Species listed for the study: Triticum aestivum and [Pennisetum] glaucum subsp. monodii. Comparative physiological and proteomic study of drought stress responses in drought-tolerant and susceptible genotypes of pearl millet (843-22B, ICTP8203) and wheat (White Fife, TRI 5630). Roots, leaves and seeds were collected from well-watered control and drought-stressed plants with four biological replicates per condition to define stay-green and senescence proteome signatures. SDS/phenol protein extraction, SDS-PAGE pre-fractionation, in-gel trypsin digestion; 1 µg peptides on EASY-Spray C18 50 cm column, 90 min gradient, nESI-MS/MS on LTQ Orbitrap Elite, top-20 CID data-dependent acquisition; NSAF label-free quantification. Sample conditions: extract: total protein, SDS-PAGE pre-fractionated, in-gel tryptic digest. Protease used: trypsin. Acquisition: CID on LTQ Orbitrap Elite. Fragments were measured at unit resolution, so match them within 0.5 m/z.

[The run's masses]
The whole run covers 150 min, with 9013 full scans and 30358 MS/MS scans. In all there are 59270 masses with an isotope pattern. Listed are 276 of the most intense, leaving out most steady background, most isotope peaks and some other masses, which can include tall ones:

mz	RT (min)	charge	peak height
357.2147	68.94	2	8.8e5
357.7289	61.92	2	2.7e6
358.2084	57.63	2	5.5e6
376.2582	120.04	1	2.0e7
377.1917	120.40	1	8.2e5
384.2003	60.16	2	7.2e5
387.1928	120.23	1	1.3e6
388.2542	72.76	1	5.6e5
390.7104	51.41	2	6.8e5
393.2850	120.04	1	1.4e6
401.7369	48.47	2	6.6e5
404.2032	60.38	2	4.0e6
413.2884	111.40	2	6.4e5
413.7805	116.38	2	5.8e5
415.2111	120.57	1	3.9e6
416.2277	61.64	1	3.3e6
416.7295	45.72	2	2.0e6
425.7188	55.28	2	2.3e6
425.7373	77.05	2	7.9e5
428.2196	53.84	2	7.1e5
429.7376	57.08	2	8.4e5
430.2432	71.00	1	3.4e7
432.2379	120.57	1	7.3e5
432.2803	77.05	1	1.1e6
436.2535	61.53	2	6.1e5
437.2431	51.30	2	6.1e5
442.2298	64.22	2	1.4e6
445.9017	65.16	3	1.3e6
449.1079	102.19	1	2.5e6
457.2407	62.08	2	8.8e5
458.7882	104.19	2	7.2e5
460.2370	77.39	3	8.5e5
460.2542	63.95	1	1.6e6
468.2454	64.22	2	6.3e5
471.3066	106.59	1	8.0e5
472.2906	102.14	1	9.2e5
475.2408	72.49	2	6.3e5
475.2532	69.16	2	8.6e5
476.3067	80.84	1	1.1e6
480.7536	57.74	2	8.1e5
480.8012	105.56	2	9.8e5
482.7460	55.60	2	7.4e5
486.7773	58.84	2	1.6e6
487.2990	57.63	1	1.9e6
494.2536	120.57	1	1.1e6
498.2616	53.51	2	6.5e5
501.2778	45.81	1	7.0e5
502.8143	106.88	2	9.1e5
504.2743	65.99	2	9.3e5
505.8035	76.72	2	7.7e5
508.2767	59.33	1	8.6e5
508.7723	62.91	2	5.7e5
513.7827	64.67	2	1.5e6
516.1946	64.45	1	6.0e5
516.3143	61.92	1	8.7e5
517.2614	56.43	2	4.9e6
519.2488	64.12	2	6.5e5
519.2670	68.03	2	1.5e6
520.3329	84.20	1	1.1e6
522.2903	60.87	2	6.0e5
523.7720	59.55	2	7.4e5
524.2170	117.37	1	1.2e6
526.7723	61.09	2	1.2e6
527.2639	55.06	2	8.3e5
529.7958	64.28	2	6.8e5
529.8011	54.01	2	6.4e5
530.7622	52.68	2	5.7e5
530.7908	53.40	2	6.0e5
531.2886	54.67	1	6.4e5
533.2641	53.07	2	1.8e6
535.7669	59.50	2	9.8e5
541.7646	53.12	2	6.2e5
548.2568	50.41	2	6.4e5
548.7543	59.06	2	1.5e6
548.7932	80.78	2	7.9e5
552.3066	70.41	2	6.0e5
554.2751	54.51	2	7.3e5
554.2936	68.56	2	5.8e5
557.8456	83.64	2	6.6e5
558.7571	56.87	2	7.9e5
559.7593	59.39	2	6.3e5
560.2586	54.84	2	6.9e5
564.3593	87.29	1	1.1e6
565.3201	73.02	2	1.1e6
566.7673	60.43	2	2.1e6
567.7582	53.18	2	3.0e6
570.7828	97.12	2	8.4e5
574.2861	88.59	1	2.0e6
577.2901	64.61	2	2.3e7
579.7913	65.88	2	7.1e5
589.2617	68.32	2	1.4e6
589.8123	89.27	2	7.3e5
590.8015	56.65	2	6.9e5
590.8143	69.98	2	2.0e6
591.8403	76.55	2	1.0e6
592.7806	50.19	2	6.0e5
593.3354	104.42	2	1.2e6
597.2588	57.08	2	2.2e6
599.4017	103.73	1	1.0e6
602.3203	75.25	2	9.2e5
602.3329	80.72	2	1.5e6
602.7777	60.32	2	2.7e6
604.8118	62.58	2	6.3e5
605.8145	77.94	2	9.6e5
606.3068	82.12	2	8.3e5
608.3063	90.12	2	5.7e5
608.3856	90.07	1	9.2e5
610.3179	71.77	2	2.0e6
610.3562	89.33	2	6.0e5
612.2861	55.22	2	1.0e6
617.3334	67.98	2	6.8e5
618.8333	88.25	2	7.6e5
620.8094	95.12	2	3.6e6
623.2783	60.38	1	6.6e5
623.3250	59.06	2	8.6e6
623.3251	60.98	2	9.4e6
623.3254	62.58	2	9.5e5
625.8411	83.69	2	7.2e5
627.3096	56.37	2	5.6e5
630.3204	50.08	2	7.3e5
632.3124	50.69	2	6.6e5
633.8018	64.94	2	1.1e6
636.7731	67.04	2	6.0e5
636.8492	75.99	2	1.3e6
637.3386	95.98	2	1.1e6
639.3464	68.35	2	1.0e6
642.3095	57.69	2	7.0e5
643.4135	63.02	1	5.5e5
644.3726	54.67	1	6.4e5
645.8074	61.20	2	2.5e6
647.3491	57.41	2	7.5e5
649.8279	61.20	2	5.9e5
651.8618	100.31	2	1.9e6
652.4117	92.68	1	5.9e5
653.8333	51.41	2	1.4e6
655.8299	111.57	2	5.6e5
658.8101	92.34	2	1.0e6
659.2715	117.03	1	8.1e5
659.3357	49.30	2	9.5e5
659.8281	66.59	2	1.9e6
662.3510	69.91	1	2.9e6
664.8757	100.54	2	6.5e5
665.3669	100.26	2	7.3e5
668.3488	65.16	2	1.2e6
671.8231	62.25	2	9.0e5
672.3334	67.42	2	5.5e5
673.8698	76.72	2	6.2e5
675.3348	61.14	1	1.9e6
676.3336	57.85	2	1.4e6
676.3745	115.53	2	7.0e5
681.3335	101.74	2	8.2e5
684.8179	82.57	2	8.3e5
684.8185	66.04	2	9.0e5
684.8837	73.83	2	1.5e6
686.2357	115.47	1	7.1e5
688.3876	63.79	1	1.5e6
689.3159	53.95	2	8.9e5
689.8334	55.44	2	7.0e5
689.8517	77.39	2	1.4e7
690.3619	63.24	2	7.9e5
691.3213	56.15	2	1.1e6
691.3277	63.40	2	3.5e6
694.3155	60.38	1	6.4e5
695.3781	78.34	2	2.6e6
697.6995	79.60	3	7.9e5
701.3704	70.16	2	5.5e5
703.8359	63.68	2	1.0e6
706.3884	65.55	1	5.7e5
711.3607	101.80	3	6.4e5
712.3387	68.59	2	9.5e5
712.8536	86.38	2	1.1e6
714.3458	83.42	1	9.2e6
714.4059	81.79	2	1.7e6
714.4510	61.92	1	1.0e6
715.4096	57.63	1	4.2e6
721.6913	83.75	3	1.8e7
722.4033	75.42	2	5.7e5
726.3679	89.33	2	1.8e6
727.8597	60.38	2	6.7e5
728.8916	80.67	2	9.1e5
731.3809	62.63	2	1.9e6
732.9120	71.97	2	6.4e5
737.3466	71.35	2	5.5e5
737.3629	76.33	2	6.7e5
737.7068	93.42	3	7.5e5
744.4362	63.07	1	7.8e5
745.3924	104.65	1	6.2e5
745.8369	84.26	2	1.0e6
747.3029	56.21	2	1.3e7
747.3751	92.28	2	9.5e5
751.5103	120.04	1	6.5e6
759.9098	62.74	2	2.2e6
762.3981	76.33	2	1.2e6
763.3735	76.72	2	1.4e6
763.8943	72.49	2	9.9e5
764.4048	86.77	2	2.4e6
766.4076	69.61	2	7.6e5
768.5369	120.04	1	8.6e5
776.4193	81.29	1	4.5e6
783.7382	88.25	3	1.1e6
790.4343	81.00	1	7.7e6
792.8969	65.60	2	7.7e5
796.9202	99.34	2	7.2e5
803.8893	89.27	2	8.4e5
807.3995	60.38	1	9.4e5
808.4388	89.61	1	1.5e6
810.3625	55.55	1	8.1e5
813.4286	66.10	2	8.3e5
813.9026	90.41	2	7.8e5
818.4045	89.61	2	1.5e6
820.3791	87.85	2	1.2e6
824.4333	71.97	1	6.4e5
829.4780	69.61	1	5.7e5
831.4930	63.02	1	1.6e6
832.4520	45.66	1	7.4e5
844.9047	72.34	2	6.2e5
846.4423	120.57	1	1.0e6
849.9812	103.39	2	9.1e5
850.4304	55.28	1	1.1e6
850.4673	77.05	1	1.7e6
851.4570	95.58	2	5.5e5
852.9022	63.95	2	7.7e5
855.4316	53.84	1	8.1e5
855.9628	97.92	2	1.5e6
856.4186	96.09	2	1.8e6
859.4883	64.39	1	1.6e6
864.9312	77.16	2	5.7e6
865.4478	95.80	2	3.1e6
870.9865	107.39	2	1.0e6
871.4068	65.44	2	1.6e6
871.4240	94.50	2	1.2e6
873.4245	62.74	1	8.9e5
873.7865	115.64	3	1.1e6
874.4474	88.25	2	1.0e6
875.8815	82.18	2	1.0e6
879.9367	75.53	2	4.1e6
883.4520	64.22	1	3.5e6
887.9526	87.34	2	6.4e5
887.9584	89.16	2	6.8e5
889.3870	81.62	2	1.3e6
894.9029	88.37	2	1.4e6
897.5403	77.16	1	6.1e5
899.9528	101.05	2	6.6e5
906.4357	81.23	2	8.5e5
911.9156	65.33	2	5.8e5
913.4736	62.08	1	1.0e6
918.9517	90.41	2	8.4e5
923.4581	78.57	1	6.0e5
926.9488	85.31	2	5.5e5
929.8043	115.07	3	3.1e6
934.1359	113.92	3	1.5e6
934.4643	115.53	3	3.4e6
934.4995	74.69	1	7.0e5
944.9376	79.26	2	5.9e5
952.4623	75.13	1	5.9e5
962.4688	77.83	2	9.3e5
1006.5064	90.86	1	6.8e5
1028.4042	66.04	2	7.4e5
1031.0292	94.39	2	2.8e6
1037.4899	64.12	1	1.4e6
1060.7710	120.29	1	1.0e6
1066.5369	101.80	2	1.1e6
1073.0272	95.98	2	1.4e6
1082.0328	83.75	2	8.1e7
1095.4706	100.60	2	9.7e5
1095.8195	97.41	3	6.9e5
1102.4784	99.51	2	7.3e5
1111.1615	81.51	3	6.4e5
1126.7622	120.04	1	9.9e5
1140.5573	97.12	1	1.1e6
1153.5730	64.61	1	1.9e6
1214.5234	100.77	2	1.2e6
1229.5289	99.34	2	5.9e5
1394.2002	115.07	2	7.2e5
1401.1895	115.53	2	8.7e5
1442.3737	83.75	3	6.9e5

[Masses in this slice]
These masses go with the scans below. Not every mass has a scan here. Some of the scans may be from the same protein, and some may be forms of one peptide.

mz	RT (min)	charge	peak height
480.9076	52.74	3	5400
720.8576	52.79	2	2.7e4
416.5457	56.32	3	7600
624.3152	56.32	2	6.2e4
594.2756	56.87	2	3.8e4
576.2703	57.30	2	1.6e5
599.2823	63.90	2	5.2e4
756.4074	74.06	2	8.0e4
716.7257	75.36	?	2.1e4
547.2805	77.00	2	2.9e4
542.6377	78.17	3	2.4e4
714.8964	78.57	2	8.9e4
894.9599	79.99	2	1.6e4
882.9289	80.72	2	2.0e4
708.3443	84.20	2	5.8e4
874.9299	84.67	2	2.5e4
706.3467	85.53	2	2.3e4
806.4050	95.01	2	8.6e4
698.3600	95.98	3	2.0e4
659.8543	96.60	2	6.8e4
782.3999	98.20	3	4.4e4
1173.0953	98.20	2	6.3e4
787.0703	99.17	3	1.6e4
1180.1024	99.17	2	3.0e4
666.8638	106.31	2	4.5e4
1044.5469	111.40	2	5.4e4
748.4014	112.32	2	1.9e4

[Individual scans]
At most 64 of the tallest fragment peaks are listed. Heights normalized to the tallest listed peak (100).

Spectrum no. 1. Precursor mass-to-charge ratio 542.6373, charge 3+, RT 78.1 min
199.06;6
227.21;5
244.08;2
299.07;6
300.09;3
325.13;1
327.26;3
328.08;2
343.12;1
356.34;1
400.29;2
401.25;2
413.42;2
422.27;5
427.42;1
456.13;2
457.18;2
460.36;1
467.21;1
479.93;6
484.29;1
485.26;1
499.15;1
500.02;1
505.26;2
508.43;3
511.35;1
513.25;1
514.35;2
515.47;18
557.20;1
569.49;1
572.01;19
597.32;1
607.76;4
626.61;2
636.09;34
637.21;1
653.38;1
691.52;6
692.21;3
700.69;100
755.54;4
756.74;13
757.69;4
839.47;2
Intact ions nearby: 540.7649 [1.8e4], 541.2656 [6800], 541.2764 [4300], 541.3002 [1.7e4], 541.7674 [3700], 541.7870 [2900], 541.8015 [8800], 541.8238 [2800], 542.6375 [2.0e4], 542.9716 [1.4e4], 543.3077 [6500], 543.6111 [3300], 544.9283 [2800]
Putative peptide: LLEGALADAGGVRLDR
Match probability: 99%
Source protein: Ribokinase (LOC123078745, A0A3B6EGN4, Triticum aestivum)
Marked peaks: y8++ 422.27, y9++ +D 479.93, y10++ +A 515.47, y11++ +L 572.01, y13++ +GA 636.09, y14++ +E 700.69, y15++ +L 756.74, b2 +LL 227.21, y14-H2O++ 691.52, a2 199.06

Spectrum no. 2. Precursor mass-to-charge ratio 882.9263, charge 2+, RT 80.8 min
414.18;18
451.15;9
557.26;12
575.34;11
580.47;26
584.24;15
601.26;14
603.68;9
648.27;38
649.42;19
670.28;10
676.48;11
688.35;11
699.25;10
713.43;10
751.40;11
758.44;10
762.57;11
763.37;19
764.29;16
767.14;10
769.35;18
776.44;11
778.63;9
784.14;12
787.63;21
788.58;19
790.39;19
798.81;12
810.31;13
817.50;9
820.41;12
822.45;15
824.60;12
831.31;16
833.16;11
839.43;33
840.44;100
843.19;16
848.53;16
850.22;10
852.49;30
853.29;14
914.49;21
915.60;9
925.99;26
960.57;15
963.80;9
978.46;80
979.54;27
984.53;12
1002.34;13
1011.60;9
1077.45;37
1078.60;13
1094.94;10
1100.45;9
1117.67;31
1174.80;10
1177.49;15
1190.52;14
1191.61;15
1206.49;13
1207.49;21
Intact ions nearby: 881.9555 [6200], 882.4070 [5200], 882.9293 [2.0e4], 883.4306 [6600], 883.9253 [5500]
Putative peptide: LGADAFLVSQDPEQM[Oxidation]K
Match probability: 90%
Source protein: cinnamyl-alcohol dehydrogenase (LOC123103751, A0A3B6KIP0, Triticum aestivum)
Marked peaks: y5 648.27, y6 +D 763.37, y8 +SQ 978.46, y9 +V 1077.45, y10 +L 1190.52, y13++ +DAF 762.57, b6 575.34, b7 +L 688.35, b8 +V 787.63, b11 +SQD 1117.67, b6-H2O 557.26, b7-H2O 670.28, b10-H2O 984.53, y5 isotope 649.42, y8 isotope 979.54, y9 isotope 1078.60

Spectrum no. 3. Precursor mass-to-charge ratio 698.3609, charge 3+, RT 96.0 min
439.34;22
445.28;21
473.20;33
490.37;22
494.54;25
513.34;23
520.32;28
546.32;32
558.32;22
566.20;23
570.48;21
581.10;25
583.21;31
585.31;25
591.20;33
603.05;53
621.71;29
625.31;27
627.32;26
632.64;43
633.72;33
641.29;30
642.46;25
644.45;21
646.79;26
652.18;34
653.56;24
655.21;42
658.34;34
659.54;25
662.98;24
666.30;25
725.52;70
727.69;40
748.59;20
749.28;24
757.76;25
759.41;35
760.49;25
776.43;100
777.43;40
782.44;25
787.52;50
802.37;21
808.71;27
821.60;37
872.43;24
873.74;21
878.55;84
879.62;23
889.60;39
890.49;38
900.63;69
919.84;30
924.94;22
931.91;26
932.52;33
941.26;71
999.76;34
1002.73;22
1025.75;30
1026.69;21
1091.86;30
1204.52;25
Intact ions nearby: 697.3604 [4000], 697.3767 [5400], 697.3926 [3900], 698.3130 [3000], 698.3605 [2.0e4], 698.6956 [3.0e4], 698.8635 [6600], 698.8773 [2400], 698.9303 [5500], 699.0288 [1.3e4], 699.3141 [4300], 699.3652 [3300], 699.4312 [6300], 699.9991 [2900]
Putative peptide: IVTFNSDWQLLTEK[Carbamyl]EAR
Match probability: 75%
Source protein: Peroxidase (LOC123110643, A0A3B5YT02, Triticum aestivum), if the peptide is right
Marked peaks: y4 546.32, y6 +TE 776.43, y7 +L 889.60, y7++ 445.28, y8 +L 1002.73, y9++ +Q 566.20, y15++ 941.26, b10 1204.52, b10++ 603.05, b15++ 924.94, y7-NH3 872.43, b5-NH3 558.32, b6-H2O 644.45

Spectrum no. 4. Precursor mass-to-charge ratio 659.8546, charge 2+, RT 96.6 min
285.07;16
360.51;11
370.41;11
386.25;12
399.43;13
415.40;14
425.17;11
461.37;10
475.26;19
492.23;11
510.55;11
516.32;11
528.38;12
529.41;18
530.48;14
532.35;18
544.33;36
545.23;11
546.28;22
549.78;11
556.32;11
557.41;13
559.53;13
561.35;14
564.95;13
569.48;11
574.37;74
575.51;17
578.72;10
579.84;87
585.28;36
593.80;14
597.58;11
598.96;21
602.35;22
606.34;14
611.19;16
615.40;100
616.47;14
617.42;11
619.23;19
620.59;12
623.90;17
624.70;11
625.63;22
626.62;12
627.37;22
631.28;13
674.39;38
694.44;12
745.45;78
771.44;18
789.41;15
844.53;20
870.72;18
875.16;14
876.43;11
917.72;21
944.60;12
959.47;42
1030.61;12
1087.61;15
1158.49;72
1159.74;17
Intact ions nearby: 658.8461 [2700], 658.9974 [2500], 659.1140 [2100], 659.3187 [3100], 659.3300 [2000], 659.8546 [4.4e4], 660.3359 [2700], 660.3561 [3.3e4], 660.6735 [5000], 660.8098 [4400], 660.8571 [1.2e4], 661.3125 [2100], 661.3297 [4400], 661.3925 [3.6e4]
Putative peptide: FVIDVAGSQLGAAA
Match probability: 99%
Source protein: cinnamyl-alcohol dehydrogenase (LOC123103751, A0A3B6KIP0, Triticum aestivum)
Marked peaks: y8 674.39, y9 +A 745.45, y10 +V 844.53, y11 +D 959.47, b4 475.26, b5 +V 574.37, b8 +AGS 789.41, b10 +QL 1030.61, b11 +G 1087.61, b5-H2O 556.32, b6-H2O 627.37, b8-H2O 771.44, a5 546.28, b5 isotope 575.51

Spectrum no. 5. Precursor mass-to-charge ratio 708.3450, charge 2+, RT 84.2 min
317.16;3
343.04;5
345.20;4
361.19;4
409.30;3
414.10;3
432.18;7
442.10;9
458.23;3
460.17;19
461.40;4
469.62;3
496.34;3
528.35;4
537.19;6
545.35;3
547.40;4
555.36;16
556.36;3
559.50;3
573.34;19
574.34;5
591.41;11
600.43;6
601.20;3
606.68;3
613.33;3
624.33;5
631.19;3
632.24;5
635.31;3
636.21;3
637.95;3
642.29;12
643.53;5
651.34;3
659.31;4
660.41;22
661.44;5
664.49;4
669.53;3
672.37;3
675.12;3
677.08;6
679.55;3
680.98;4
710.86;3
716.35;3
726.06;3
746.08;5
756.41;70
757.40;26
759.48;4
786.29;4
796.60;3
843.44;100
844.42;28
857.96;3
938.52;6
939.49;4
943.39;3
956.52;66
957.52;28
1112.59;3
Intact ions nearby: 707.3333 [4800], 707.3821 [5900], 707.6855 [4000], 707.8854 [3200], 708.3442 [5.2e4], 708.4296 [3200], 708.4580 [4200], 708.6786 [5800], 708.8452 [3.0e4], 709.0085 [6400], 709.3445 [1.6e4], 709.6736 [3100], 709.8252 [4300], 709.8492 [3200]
Putative peptide: DTSGVLSPYSFSR
Match probability: 99%
Source protein: a variant or close relative of cinnamyl-alcohol dehydrogenase (LOC123103751, A0A3B6KIP0, Triticum aestivum)
Marked peaks: y3 +FSR 409.30, y4 +S 496.34, y5 +Y 659.31, y6 +P 756.41, y7 +S 843.44, y8 +L 956.52, y9++ +V 528.35, y10 +G 1112.59, b4 361.19, b5 +V 460.17, b6 +L 573.34, b7 +S 660.41, y8-H2O 938.52, y11-H2O++ 591.41, b5-H2O 442.10, b6-H2O 555.36, a5 432.18, a6 545.35, y5-NH3 or b7-H2O 642.29, b6-H2O isotope 556.36, b6 isotope 574.34, b7 isotope 661.44, y7 isotope 844.42, y8 isotope 957.52

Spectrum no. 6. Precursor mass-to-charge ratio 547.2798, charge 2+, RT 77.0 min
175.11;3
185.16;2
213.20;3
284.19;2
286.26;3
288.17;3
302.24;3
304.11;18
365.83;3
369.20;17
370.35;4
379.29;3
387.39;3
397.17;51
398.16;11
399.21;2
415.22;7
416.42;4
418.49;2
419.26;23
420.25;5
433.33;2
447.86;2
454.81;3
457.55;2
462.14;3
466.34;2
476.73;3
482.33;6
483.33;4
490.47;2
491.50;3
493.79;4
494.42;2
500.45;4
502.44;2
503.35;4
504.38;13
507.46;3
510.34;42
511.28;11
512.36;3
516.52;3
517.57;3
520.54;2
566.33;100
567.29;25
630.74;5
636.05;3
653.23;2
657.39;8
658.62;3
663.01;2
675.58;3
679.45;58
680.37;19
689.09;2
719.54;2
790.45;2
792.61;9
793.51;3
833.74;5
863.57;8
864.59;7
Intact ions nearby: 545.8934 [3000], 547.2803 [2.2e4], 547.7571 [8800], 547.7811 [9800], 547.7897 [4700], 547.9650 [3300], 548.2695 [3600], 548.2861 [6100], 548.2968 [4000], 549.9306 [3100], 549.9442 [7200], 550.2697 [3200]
Putative peptide: ETALLFDER
Match probability: 99%
Source protein: Aminopeptidase (CFC21_092465, A0A9R1LIL0, Triticum aestivum)
Marked peaks: y1 +R 175.11, y2 +E 304.11, y3 +D 419.26, y4 +F 566.33, y5 +L 679.45, y6 +L 792.61, y7 +A 863.57, b3 +ETA 302.24, b4 +L 415.22, b6 +LF 675.58, b7 +D 790.45, y2-H2O 286.26, b2-H2O 213.20, b3-H2O 284.19, b5-H2O 510.34, b6-H2O 657.39, y6++ or b4-H2O 397.17, y3 isotope 420.25, b5-H2O isotope 511.28, y4 isotope 567.29, y5 isotope 680.37, y6 isotope 793.51

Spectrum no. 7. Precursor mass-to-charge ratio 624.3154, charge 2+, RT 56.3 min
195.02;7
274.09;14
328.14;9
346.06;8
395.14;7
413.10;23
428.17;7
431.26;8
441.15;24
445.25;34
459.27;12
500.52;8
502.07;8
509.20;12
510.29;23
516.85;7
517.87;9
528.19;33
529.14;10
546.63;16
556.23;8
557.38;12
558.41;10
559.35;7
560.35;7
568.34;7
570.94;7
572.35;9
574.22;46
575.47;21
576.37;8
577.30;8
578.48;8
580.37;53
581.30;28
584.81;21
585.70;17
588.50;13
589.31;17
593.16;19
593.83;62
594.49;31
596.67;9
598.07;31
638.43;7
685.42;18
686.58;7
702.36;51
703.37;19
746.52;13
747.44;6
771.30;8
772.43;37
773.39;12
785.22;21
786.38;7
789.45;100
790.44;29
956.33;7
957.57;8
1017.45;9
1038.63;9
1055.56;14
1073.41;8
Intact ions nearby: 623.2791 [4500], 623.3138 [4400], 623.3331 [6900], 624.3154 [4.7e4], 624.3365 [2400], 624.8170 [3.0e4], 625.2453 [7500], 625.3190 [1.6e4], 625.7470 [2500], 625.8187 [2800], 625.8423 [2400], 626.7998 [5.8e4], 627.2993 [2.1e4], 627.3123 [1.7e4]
Putative peptide: ETDLSQEK[Carbamyl]VR
Match probability: 90%
Source protein: Aminopeptidase (CFC21_092465, A0A9R1LIL0, Triticum aestivum)
Marked peaks: y2 +VR 274.09, y3 +K[Carbamyl] 445.25, y4 +E 574.22, y5 +Q 702.36, y6 +S 789.45, y6++ 395.14, y8 +DL 1017.45, y8++ 509.20, b3 +ETD 346.06, b4 +L 459.27, b9 1073.41, y3-NH3 428.17, y4-H2O 556.23, y5-NH3 685.42, y6-H2O 771.30, b3-H2O 328.14, b4-H2O 441.15, b7-H2O 785.22, b8-H2O 956.33, b8-NH3 957.57, b9-H2O 1055.56, a4 431.26, y5-NH3 isotope 686.58, y5 isotope 703.37, y6 isotope 790.44

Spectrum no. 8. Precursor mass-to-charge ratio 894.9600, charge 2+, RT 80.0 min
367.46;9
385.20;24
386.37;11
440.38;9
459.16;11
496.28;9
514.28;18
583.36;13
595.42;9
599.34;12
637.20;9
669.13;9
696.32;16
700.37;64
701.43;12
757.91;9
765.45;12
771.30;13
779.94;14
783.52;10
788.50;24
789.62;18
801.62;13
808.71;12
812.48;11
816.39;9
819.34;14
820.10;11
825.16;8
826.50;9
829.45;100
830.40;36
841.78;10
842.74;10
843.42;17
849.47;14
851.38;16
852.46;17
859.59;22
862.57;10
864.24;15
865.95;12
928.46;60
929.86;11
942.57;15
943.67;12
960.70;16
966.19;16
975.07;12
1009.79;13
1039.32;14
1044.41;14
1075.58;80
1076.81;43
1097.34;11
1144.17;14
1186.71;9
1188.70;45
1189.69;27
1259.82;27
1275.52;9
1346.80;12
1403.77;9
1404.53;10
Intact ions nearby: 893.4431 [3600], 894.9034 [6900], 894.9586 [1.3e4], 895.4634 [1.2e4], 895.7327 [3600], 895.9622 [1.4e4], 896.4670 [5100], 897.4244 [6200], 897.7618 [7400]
Putative peptide: LGSQGSALFVEGEEPIR
Match probability: 99%
Source protein: Ribokinase (LOC123078745, A0A3B6EGN4, Triticum aestivum)
Marked peaks: y3 +PIR 385.20, y4 +E 514.28, y6 +GE 700.37, y7 +E 829.45, y8 +V 928.46, y9 +F 1075.58, y10 +L 1188.70, y11 +A 1259.82, y12 +S 1346.80, y13 +G 1403.77, b10 960.70, b13 +EGE 1275.52, y4-H2O 496.28, b7-H2O 583.36, b8-H2O 696.32, b9-H2O 843.42, b10-H2O 942.57, y6 isotope 701.43, y7 isotope 830.40, y10 isotope 1189.69

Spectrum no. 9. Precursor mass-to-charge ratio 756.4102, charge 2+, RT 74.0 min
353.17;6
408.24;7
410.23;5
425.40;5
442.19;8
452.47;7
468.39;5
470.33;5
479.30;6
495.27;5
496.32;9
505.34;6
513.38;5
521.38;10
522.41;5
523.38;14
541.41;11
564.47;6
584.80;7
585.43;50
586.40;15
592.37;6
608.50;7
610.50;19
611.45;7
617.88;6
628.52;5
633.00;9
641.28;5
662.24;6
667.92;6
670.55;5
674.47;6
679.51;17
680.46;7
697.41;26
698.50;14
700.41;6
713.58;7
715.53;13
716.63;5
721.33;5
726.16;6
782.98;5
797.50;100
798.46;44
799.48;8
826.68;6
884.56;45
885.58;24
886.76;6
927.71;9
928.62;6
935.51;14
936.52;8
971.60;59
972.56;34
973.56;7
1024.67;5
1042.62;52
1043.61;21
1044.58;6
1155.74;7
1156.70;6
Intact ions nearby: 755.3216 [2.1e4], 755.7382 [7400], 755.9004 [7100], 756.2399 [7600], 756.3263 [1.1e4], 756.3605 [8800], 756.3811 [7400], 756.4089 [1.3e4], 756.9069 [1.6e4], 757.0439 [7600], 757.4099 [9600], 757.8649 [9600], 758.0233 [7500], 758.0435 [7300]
Putative peptide: VLGSLASSPDPDVVR
Match probability: 99%
Source protein: Aminopeptidase (CFC21_092465, A0A9R1LIL0, Triticum aestivum)
Marked peaks: y5 585.43, y6 +D 700.41, y7 +P 797.50, y8 +S 884.56, y9 +S 971.60, y10 +A 1042.62, y11 +L 1155.74, b6 541.41, b7 +S 628.52, b8 +S 715.53, b10 +PD 927.71, b5-H2O 452.47, b6-H2O 523.38, b7-H2O 610.50, b8-H2O 697.41, y5 isotope 586.40, b7-H2O isotope 611.45, b8-H2O isotope 698.50, b8 isotope 716.63, y7 isotope 798.46, y8 isotope 885.58, b10 isotope 928.62, y9 isotope 972.56, y10 isotope 1043.61

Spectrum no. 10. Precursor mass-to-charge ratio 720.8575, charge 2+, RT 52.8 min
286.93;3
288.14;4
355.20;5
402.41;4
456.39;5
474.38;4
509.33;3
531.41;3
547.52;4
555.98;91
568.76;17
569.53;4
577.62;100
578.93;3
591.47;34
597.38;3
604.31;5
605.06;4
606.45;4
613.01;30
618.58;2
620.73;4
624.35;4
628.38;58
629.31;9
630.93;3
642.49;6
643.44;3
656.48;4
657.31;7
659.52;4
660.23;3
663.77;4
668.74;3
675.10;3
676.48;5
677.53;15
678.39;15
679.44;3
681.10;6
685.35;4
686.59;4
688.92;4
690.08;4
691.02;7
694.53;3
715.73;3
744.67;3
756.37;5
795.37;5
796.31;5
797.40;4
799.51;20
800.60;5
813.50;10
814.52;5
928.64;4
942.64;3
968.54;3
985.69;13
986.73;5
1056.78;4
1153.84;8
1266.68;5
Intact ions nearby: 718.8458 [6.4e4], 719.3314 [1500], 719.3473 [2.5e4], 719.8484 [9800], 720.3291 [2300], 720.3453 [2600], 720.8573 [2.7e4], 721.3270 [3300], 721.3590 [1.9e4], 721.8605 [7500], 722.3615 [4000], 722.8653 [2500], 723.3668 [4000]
Putative peptide: SEAPAGEK[Carbamyl]PEQVR
Match probability: 90%
Source protein: 40S ribosomal protein S15 (LOC123105436, A0A1D6S1Y9, Triticum aestivum)
Marked peaks: y3 +QVR 402.41, y4 +E 531.41, y5 +P 628.38, y6 +K[Carbamyl] 799.51, y7 +E 928.64, y8 +G 985.69, y9 +A 1056.78, y10 +P 1153.84, y10++ 577.62, y11++ +A 613.01, y12++ +E 677.53, b3 +SEA 288.14, b5 +PA 456.39, b7 +GE 642.49, b8 +K[Carbamyl] 813.50, b12 1266.68, y8-NH3 968.54, y10-H2O++ 568.76, b7-H2O 624.35, y5 isotope 629.31, b7 isotope 643.44, y6 isotope 800.60, b8 isotope 814.52, y8 isotope 986.73

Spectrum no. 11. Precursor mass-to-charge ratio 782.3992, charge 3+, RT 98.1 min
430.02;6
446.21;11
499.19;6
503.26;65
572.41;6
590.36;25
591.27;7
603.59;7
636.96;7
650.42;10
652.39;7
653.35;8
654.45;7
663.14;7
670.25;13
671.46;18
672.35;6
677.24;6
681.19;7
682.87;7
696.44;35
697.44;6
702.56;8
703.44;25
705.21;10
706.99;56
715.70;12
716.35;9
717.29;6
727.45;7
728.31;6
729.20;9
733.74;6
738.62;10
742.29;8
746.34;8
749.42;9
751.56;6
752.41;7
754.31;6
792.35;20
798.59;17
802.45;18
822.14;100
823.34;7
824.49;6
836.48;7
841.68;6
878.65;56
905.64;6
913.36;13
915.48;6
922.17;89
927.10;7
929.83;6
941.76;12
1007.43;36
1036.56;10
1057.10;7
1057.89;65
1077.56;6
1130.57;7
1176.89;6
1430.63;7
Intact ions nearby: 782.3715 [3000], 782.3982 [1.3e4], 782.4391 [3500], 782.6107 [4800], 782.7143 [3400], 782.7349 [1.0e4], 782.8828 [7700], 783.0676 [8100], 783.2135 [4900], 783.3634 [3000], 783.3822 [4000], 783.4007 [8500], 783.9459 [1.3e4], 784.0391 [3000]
Putative peptide: IAEDLQDQTEESALVISGITGR
Match probability: 90%
Source protein: Eukaryotic translation initiation factor 3 subunit I (LOC101290669, A0A3B6HW61, Triticum aestivum)
Marked peaks: y4 446.21, y5 +G 503.26, y6 +S 590.36, y7 +I 703.44, y8 +V 802.45, y9 +L 915.48, b6 670.25, b8 +DQ 913.36, b11++ +TEE 636.96, b13 +SA 1430.63, b13++ 715.70, b15++ +LV 822.14, b16++ +I 878.65, b17++ +S 922.17, b19++ +GI 1007.43, b20++ +T 1057.89, b6-H2O 652.39, b6-NH3 653.35, b12-H2O++ 671.46, b13-H2O++ 706.99, y6 isotope 591.27

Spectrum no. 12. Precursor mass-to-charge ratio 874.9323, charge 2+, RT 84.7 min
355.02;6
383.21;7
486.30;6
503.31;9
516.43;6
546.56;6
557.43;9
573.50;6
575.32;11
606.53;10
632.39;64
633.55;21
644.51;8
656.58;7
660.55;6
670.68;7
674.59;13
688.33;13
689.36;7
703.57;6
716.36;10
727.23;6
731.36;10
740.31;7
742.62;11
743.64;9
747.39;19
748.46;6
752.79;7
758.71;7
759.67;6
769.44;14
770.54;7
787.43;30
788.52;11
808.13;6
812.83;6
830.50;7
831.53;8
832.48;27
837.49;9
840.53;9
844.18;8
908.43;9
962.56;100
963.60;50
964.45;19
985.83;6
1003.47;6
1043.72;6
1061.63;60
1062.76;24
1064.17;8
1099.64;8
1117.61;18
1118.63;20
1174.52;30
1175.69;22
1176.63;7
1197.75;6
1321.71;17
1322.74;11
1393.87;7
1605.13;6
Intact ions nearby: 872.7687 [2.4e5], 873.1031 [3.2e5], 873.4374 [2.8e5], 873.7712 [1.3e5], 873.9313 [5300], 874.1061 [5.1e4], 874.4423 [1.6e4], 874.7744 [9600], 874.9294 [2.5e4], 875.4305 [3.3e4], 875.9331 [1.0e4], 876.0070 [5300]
Relative to scan 2, the neutral mass is about 15.99 Da lighter. The peaks in common include that scan's b6, b7, b8 and b11. Shifted by that mass: that scan's y5 to 632.39, y6 to 747.39, y8 to 962.56, y9 to 1061.63, y10 to 1174.52.
Putative peptide: LGADAFLVSQDPEQMK
Match probability: 90%
Source protein: cinnamyl-alcohol dehydrogenase (LOC123103751, A0A3B6KIP0, Triticum aestivum)
Marked peaks: y5 632.39, y6 +D 747.39, y8 +SQ 962.56, y9 +V 1061.63, y10 +L 1174.52, y11 +F 1321.71, b6 575.32, b7 +L 688.33, b8 +V 787.43, b11 +SQD 1117.61, b6-H2O 557.43, b8-H2O 769.44, b11-H2O 1099.64, b12-NH3 1197.75, a7 660.55, y5 isotope 633.55, b7 isotope 689.36, y6 isotope 748.46, b8-H2O isotope 770.54, b8 isotope 788.52, y8 isotope 963.60, y9 isotope 1062.76, y10 isotope 1175.69, y11 isotope 1322.74

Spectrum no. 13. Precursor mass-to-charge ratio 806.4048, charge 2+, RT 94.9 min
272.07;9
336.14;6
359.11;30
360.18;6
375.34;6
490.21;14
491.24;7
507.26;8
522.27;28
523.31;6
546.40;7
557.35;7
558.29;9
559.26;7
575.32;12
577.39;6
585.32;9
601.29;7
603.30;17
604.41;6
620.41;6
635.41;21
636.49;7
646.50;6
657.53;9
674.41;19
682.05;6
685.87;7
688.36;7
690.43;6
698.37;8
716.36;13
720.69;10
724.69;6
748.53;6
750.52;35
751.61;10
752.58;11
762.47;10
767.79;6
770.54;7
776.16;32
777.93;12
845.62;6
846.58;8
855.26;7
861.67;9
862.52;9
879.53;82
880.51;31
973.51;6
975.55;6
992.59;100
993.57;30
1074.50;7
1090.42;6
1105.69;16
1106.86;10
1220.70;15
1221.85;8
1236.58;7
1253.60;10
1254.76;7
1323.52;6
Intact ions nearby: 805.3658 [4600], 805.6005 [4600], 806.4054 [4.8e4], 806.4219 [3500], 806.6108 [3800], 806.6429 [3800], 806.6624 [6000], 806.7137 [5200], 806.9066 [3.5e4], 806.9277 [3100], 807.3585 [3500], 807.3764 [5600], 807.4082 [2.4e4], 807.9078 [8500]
Putative peptide: K[Carbamyl]GYDIIEDLYSPR
Match probability: 80%
Other contenders: [Carbamyl]-KGYDIIEDLYSPR (10%)
The fragments leave the site open.
Source protein: Importin N-terminal domain-containing protein (CAMPLR22A2D_LOCUS2715, A0A9R1ETH2, Triticum aestivum)
Marked peaks (first sequence): y2 +PR 272.07, y3 +S 359.11, y4 +Y 522.27, y5 +L 635.41, y6 +D 750.52, y7 +E 879.53, y8 +I 992.59, y9 +I 1105.69, y10 +D 1220.70, b4 507.26, b5 +I 620.41, b7 +IE 862.52, b9 +DL 1090.42, b10 +Y 1253.60, y8-NH3 975.55, b3-NH3 375.34, b4-NH3 490.21, b5-NH3 603.30, b6-NH3 716.36, b10-NH3 1236.58, y3 isotope 360.18, y4 isotope 523.31, b5-NH3 isotope 604.41, y5 isotope 636.49, y6 isotope 751.61, y7 isotope 880.51, y8 isotope 993.57, y9 isotope 1106.86, y10 isotope 1221.85, b10 isotope 1254.76

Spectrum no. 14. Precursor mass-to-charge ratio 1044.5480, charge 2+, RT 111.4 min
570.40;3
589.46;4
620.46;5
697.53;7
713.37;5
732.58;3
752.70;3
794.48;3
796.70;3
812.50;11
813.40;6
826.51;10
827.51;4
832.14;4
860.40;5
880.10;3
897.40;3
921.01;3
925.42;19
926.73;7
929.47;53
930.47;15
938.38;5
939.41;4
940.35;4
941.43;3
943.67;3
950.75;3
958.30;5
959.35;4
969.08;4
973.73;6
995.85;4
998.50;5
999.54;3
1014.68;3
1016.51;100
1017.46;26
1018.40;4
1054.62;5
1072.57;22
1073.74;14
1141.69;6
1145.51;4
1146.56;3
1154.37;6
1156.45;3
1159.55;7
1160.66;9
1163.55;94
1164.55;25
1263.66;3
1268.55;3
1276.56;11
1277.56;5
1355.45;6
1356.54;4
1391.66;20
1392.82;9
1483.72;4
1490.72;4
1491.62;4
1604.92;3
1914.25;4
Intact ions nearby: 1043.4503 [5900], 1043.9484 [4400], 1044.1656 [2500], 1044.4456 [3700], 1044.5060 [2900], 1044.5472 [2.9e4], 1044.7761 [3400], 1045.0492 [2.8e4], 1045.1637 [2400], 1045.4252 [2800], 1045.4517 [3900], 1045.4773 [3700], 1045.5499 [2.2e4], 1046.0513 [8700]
Putative peptide: ELLELVDIFSPNETELAR
Match probability: 99%
Source protein: Ribokinase (LOC123078745, A0A3B6EGN4, Triticum aestivum)
Marked peaks: y5 589.46, y8 +PNE 929.47, y9 +S 1016.51, y10 +F 1163.55, y11 +I 1276.56, y12 +D 1391.66, y13 +V 1490.72, b6 697.53, b7 +D 812.50, b8 +I 925.42, b9 +F 1072.57, b10 +S 1159.55, y9-H2O 998.50, y10-H2O 1145.51, b7-H2O 794.48, b9-H2O 1054.62, b10-H2O 1141.69, a5 570.40, b7 isotope 813.40, y8 isotope 930.47, y9 isotope 1017.46, b9 isotope 1073.74, y10 isotope 1164.55, y11 isotope 1277.56, y12 isotope 1392.82, y13 isotope 1491.62

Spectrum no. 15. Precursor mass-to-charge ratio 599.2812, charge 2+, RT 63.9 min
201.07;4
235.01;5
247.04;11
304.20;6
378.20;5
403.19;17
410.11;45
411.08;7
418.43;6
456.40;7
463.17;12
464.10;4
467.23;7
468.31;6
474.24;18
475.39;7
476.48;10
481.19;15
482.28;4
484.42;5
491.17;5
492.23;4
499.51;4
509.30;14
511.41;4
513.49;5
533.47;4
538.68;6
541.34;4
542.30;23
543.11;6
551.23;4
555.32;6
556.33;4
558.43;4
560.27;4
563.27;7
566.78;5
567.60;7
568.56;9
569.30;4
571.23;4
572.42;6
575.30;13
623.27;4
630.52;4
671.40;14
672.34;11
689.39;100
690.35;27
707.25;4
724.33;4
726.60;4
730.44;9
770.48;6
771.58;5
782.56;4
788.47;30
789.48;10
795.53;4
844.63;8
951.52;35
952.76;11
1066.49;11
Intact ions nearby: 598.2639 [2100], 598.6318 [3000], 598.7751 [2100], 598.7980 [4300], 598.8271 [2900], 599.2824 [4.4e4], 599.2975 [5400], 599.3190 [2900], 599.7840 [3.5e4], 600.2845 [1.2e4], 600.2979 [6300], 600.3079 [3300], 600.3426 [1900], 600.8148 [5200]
Putative peptide: MDYVNTAVER
Match probability: 99%
Source protein: cinnamyl-alcohol dehydrogenase (LOC123103751, A0A3B6KIP0, Triticum aestivum)
Marked peaks: y2 +ER 304.20, y3 +V 403.19, y4 +A 474.24, y5 +T 575.30, y6 +N 689.39, y7 +V 788.47, y8 +Y 951.52, y8++ 476.48, y9 +D 1066.49, b2 +MD 247.04, b3 +Y 410.11, b4 +V 509.30, b5 +N 623.27, b6 +T 724.33, y6-H2O 671.40, y7-H2O 770.48, b4-H2O 491.17, b6-NH3 707.25, a4 481.19, b3 isotope 411.08, y4 isotope 475.39, y6 isotope 690.35, y7 isotope 789.48

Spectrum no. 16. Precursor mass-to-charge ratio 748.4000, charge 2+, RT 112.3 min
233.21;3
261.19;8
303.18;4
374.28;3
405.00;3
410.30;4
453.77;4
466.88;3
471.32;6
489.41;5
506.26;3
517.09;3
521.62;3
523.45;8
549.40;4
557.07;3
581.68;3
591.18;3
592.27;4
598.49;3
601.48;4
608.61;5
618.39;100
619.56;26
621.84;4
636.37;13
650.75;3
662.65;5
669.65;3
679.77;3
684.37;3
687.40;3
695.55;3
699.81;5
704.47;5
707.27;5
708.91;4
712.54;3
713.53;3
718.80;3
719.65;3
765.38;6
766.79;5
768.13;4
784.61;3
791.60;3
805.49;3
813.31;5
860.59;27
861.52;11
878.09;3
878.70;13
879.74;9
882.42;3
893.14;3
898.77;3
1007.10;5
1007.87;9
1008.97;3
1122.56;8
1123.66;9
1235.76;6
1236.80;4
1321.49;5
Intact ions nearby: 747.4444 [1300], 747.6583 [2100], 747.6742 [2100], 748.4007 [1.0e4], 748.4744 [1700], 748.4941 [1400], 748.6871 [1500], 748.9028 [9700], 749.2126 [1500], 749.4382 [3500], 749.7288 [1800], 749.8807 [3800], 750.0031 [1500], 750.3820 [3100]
Putative peptide: FLIDFLEPFAQR
Match probability: 98%
Source protein: Aminopeptidase (CFC21_092465, A0A9R1LIL0, Triticum aestivum)
Marked peaks: y2 +QR 303.18, y5 +PFA 618.39, y7 +LE 860.59, y8 +F 1007.87, y10 +ID 1235.76, b2 +FL 261.19, b4 +ID 489.41, b5 +F 636.37, b7 +LE 878.70, b4-H2O 471.32, a2 233.21, y9 or b9 1122.56, y5 isotope 619.56, y7 isotope 861.52, b7 isotope 879.74, y8 isotope 1008.97, y10 isotope 1236.80

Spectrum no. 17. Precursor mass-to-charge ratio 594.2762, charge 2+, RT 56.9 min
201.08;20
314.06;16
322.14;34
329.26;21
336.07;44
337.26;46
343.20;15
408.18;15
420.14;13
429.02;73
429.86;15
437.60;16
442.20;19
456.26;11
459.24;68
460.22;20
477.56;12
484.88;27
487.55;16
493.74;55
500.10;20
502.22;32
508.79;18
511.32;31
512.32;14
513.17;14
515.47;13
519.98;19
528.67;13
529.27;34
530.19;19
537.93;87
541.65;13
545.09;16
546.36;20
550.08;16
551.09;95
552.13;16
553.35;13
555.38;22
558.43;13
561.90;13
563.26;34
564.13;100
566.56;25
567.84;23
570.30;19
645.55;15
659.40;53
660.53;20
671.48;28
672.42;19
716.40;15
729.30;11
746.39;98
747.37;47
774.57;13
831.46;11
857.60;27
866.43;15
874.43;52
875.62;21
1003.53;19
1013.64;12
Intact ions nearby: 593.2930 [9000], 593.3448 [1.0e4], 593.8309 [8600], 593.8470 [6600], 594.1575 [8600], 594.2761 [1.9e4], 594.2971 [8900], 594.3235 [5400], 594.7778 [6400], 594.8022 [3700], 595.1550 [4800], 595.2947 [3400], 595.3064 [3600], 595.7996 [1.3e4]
Putative peptide: [Acetyl]-AAEQSAEHFR
Match probability: 99%
Source protein: Aminopeptidase (CFC21_092465, A0A9R1LIL0, Triticum aestivum)
Marked peaks: y2 +FR 322.14, y3 +H 459.24, y5 +AE 659.40, y6 +S 746.39, y7 +Q 874.43, y8 +E 1003.53, y8++ 502.22, y9++ +A 537.93, b3 +[Acetyl]-AAE 314.06, b4 +Q 442.20, b5 +S 529.27, b7 +AE 729.30, b8 +H 866.43, y4-H2O 570.30, y3 isotope 460.22, y5 isotope 660.53, y6 isotope 747.37, y7 isotope 875.62

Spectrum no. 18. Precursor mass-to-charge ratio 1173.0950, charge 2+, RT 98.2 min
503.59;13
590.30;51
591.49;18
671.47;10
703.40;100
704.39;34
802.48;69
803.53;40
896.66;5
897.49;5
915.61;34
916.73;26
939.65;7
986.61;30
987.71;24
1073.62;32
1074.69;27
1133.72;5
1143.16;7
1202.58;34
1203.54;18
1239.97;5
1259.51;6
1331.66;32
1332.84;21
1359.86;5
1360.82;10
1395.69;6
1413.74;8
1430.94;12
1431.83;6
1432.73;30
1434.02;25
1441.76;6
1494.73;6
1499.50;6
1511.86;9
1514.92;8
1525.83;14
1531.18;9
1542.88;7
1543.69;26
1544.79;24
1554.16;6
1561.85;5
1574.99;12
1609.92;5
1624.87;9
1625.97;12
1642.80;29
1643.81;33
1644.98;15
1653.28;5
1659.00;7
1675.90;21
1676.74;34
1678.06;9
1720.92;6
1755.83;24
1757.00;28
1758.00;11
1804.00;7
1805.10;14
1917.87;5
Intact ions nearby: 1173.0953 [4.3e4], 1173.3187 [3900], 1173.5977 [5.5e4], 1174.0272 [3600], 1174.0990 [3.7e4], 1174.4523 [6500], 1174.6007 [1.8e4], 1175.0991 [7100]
The same neutral mass as scan 11, in a different charge state and at about the same time. The peaks in common include scan 11's y6, y7, y8 and y9.
Putative peptide: IAEDLQDQTEESALVISGITGR
Match probability: 99%
Source protein: Eukaryotic translation initiation factor 3 subunit I (LOC101290669, A0A3B6HW61, Triticum aestivum)
Marked peaks: y6 590.30, y7 +I 703.40, y8 +V 802.48, y9 +L 915.61, y10 +A 986.61, y11 +S 1073.62, y12 +E 1202.58, y13 +E 1331.66, y14 +T 1432.73, y16 +DQ 1675.90, y17 +Q 1804.00, b14 1543.69, b15 +V 1642.80, b16 +I 1755.83, y15-H2O 1542.88, b14-H2O 1525.83, b15-H2O 1624.87, y6 isotope 591.49, y7 isotope 704.39, y8 isotope 803.53, y11 isotope 1074.69, y12 isotope 1203.54, y13 isotope 1332.84, b14 isotope 1544.79, b15 isotope 1643.81, b16 isotope 1757.00

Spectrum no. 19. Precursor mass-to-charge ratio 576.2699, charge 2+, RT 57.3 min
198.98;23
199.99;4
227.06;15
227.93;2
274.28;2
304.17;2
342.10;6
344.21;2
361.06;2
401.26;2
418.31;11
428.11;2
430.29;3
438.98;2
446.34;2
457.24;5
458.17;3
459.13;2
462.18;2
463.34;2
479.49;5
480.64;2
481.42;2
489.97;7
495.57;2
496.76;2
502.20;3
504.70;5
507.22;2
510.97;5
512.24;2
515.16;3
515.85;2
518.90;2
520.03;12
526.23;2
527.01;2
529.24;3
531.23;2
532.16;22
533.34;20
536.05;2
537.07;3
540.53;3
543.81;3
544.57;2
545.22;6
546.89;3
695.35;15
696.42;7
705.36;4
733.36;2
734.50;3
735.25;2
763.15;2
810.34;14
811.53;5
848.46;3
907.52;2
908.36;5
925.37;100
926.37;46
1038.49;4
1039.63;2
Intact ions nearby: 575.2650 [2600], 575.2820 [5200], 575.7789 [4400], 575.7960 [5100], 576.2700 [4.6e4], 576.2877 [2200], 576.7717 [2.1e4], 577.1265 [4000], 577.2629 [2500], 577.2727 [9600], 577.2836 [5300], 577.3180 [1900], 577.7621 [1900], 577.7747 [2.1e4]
Putative peptide: LIDDYNNER
Match probability: 99%
Source protein: Signal peptidase complex subunit 2 (CAMPLR22A2D_LOCUS3147, A0A9R1EV72, Triticum aestivum)
Marked peaks: y2 +ER 304.17, y3 +N 418.31, y4 +N 532.16, y5 +Y 695.35, y6 +D 810.34, y7 +D 925.37, y7++ 463.34, y8 +I 1038.49, y8++ 520.03, b2 +LI 227.06, b4 +DD 457.24, b7 +YNN 848.46, y4-NH3 515.16, y7-NH3 908.36, y5 isotope 696.42, y6 isotope 811.53, y7 isotope 926.37, y8 isotope 1039.63

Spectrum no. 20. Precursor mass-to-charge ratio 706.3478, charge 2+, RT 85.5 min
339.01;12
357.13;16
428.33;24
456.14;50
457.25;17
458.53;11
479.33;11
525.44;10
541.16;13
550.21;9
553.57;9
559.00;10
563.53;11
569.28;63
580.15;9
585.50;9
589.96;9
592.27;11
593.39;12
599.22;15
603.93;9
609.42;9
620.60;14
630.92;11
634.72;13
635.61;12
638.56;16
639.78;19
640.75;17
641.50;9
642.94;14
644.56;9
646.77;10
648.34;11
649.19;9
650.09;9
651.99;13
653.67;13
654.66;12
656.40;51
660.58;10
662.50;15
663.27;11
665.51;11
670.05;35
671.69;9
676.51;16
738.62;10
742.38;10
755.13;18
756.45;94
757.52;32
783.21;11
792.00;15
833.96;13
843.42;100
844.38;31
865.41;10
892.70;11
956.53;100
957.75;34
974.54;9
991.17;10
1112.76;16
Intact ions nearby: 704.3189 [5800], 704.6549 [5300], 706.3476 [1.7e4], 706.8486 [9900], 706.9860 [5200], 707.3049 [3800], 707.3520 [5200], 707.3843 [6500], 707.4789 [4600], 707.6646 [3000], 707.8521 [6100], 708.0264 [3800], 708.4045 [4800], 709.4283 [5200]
Putative peptide: DPSGVLSPYSFSR
Match probability: 99%
Source protein: cinnamyl-alcohol dehydrogenase (LOC123103751, A0A3B6KIP0, Triticum aestivum)
Marked peaks: y6 756.45, y7 +S 843.42, y8 +L 956.53, b4 357.13, b5 +V 456.14, b6 +L 569.28, b7 +S 656.40, a5 428.33, b5 isotope 457.25, y6 isotope 757.52, y7 isotope 844.38

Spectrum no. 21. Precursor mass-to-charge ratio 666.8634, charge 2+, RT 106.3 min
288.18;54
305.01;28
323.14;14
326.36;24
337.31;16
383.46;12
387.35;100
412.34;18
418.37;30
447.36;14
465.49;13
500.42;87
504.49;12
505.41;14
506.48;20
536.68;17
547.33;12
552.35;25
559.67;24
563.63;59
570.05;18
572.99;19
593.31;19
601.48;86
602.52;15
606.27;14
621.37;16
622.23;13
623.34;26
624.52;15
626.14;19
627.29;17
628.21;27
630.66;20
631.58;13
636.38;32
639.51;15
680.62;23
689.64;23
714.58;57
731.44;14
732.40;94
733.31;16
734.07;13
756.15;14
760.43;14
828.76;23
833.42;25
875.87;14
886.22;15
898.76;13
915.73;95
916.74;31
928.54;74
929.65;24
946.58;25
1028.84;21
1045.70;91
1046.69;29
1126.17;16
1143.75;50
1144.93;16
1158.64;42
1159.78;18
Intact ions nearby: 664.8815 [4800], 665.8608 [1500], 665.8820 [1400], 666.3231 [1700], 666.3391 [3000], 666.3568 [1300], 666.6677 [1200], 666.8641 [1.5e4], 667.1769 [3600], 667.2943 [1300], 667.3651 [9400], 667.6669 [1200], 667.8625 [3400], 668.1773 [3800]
Putative peptide: [Acetyl]-M[Oxidation]DLSNLTLVLR
Match probability: 99%
Source protein: Importin N-terminal domain-containing protein (CAMPLR22A2D_LOCUS2715, A0A9R1ETH2, Triticum aestivum)
Marked peaks: y2 +LR 288.18, y3 +V 387.35, y4 +L 500.42, y5 +T 601.48, y6 +L 714.58, y8 +SN 915.73, y9 +L 1028.84, y10 +D 1143.75, b2 +[Acetyl]-M[Oxidation]D 305.01, b3 +L 418.37, b4 +S 505.41, b6 +NL 732.40, b7 +T 833.42, b8 +L 946.58, b9 +V 1045.70, b10 +L 1158.64, b8-H2O 928.54, y5 isotope 602.52, b6 isotope 733.31, y8 isotope 916.74, b8-H2O isotope 929.65, b9 isotope 1046.69, y10 isotope 1144.93, b10 isotope 1159.78

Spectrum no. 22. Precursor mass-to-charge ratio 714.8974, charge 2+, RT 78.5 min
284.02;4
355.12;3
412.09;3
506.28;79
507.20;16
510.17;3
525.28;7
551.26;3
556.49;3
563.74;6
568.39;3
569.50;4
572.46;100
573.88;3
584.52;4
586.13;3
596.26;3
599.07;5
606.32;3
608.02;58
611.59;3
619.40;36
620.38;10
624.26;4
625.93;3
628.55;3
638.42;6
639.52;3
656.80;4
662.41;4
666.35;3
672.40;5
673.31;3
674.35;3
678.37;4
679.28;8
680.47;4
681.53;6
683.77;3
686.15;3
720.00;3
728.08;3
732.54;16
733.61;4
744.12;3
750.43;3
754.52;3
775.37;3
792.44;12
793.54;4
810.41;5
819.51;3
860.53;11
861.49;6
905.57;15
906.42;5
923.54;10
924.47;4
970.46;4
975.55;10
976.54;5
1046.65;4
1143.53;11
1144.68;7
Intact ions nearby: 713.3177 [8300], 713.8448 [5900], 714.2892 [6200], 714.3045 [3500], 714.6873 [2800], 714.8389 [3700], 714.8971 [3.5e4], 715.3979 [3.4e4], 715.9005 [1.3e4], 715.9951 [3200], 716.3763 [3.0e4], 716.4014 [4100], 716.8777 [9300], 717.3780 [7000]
Putative peptide: LTAPADQILPAYR
Match probability: 99%
Source protein: Peroxidase (LOC123110643, A0A3B5YT02, Triticum aestivum)
Marked peaks: y4 506.28, y5 +L 619.40, y6 +I 732.54, y7 +Q 860.53, y8 +D 975.55, y9 +A 1046.65, y10 +P 1143.53, y10++ 572.46, y11++ +A 608.02, b8 810.41, b9 +L 923.54, b6-H2O 551.26, b7-H2O 679.28, b8-H2O 792.44, b9-H2O 905.57, y4 isotope 507.20, y5 isotope 620.38, y6 isotope 733.61, y7 isotope 861.49, b9 isotope 924.47, y8 isotope 976.54, y10 isotope 1144.68

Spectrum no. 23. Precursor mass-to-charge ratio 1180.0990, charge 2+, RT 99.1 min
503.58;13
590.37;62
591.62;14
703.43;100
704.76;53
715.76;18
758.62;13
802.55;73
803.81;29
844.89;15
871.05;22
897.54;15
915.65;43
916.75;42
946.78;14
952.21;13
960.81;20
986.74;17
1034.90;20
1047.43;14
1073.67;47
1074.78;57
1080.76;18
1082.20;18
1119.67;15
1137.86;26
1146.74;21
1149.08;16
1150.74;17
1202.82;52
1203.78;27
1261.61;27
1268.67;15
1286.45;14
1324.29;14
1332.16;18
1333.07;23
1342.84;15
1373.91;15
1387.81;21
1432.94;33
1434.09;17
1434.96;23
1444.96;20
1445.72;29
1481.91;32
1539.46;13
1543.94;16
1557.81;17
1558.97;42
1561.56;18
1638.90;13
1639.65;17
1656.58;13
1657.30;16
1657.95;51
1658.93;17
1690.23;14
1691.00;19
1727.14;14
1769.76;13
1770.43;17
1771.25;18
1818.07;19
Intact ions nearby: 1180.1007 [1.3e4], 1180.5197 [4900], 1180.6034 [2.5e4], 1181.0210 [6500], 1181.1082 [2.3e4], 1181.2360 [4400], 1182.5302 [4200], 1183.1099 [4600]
Putative peptide: IAEDLQEQTEESALVISGITGR
Match probability: 99%
Source protein: a variant or close relative of Eukaryotic translation initiation factor 3 subunit I (LOC101290669, A0A3B6HW61, Triticum aestivum)
Marked peaks: y6 590.37, y7 +I 703.43, y8 +V 802.55, y9 +L 915.65, y10 +A 986.74, y11 +S 1073.67, y12 +E 1202.82, y14 +TE 1432.94, y17 +QEQ 1818.07, b14 1557.81, y9-H2O 897.54, b11-H2O 1268.67, b15-H2O 1638.90, y12 isotope 1203.78, y14 isotope 1434.09

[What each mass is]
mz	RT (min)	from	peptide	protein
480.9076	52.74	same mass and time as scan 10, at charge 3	SEAPAGEK[Carbamyl]PEQVR	40S ribosomal protein S15 (A0A1D6S1Y9)
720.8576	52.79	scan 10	SEAPAGEK[Carbamyl]PEQVR	40S ribosomal protein S15 (A0A1D6S1Y9)
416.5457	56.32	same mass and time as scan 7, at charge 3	ETDLSQEK[Carbamyl]VR	Aminopeptidase (A0A9R1LIL0)
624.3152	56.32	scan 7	ETDLSQEK[Carbamyl]VR	Aminopeptidase (A0A9R1LIL0)
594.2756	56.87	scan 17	[Acetyl]-AAEQSAEHFR	Aminopeptidase (A0A9R1LIL0)
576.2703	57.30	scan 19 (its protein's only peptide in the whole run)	LIDDYNNER	Signal peptidase complex subunit 2 (A0A9R1EV72) (rests on one peptide)
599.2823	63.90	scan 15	MDYVNTAVER	cinnamyl-alcohol dehydrogenase (A0A3B6KIP0)
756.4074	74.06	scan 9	VLGSLASSPDPDVVR	Aminopeptidase (A0A9R1LIL0)
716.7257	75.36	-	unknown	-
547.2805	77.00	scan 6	ETALLFDER	Aminopeptidase (A0A9R1LIL0)
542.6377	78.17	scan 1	LLEGALADAGGVRLDR	Ribokinase (A0A3B6EGN4)
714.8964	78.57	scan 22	LTAPADQILPAYR	Peroxidase (A0A3B5YT02)
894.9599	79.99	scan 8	LGSQGSALFVEGEEPIR	Ribokinase (A0A3B6EGN4)
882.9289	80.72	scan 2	LGADAFLVSQDPEQM[Oxidation]K	cinnamyl-alcohol dehydrogenase (A0A3B6KIP0)
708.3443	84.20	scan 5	DTSGVLSPYSFSR	a variant or close relative of cinnamyl-alcohol dehydrogenase (A0A3B6KIP0)
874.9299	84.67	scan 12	LGADAFLVSQDPEQMK	cinnamyl-alcohol dehydrogenase (A0A3B6KIP0)
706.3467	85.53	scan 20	DPSGVLSPYSFSR	cinnamyl-alcohol dehydrogenase (A0A3B6KIP0)
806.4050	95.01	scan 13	K[Carbamyl]GYDIIEDLYSPR (site uncertain)	Importin N-terminal domain-containing protein (A0A9R1ETH2)
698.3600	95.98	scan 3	IVTFNSDWQLLTEK[Carbamyl]EAR (uncertain)	Peroxidase (A0A3B5YT02), if the peptide is right
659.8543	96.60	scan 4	FVIDVAGSQLGAAA	cinnamyl-alcohol dehydrogenase (A0A3B6KIP0)
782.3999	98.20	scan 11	IAEDLQDQTEESALVISGITGR	Eukaryotic translation initiation factor 3 subunit I (A0A3B6HW61)
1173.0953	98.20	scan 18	IAEDLQDQTEESALVISGITGR	Eukaryotic translation initiation factor 3 subunit I (A0A3B6HW61)
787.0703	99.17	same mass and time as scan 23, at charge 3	IAEDLQEQTEESALVISGITGR	a variant or close relative of Eukaryotic translation initiation factor 3 subunit I (A0A3B6HW61)
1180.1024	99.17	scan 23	IAEDLQEQTEESALVISGITGR	a variant or close relative of Eukaryotic translation initiation factor 3 subunit I (A0A3B6HW61)
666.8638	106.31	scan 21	[Acetyl]-M[Oxidation]DLSNLTLVLR	Importin N-terminal domain-containing protein (A0A9R1ETH2)
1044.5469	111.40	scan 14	ELLELVDIFSPNETELAR	Ribokinase (A0A3B6EGN4)
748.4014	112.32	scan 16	FLIDFLEPFAQR	Aminopeptidase (A0A9R1LIL0)

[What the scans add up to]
- Scans 1, 8 and 14: 3 peptides of Ribokinase (LOC123078745, A0A3B6EGN4, Triticum aestivum). These scans cover residues 117-132, 224-241 and 272-288 of its 361 residues.
- Scans 2, 4, 5, 12, 15 and 20: 5 peptides of cinnamyl-alcohol dehydrogenase (LOC123103751, A0A3B6KIP0, Triticum aestivum) or of its close relatives.
- Scans 6, 7, 9, 16 and 17: 5 peptides of Aminopeptidase (CFC21_092465, A0A9R1LIL0, Triticum aestivum). These scans cover residues 2-11, 289-297, 636-647 and 732-756 of its 877 residues.
- Scans 11, 18 and 23: 2 peptides of Eukaryotic translation initiation factor 3 subunit I (LOC101290669, A0A3B6HW61, Triticum aestivum) or of its close relatives.
- Scans 13 and 21: 2 peptides of Importin N-terminal domain-containing protein (CAMPLR22A2D_LOCUS2715, A0A9R1ETH2, Triticum aestivum). These scans cover residues 1-11 and 376-388 of its 1044 residues.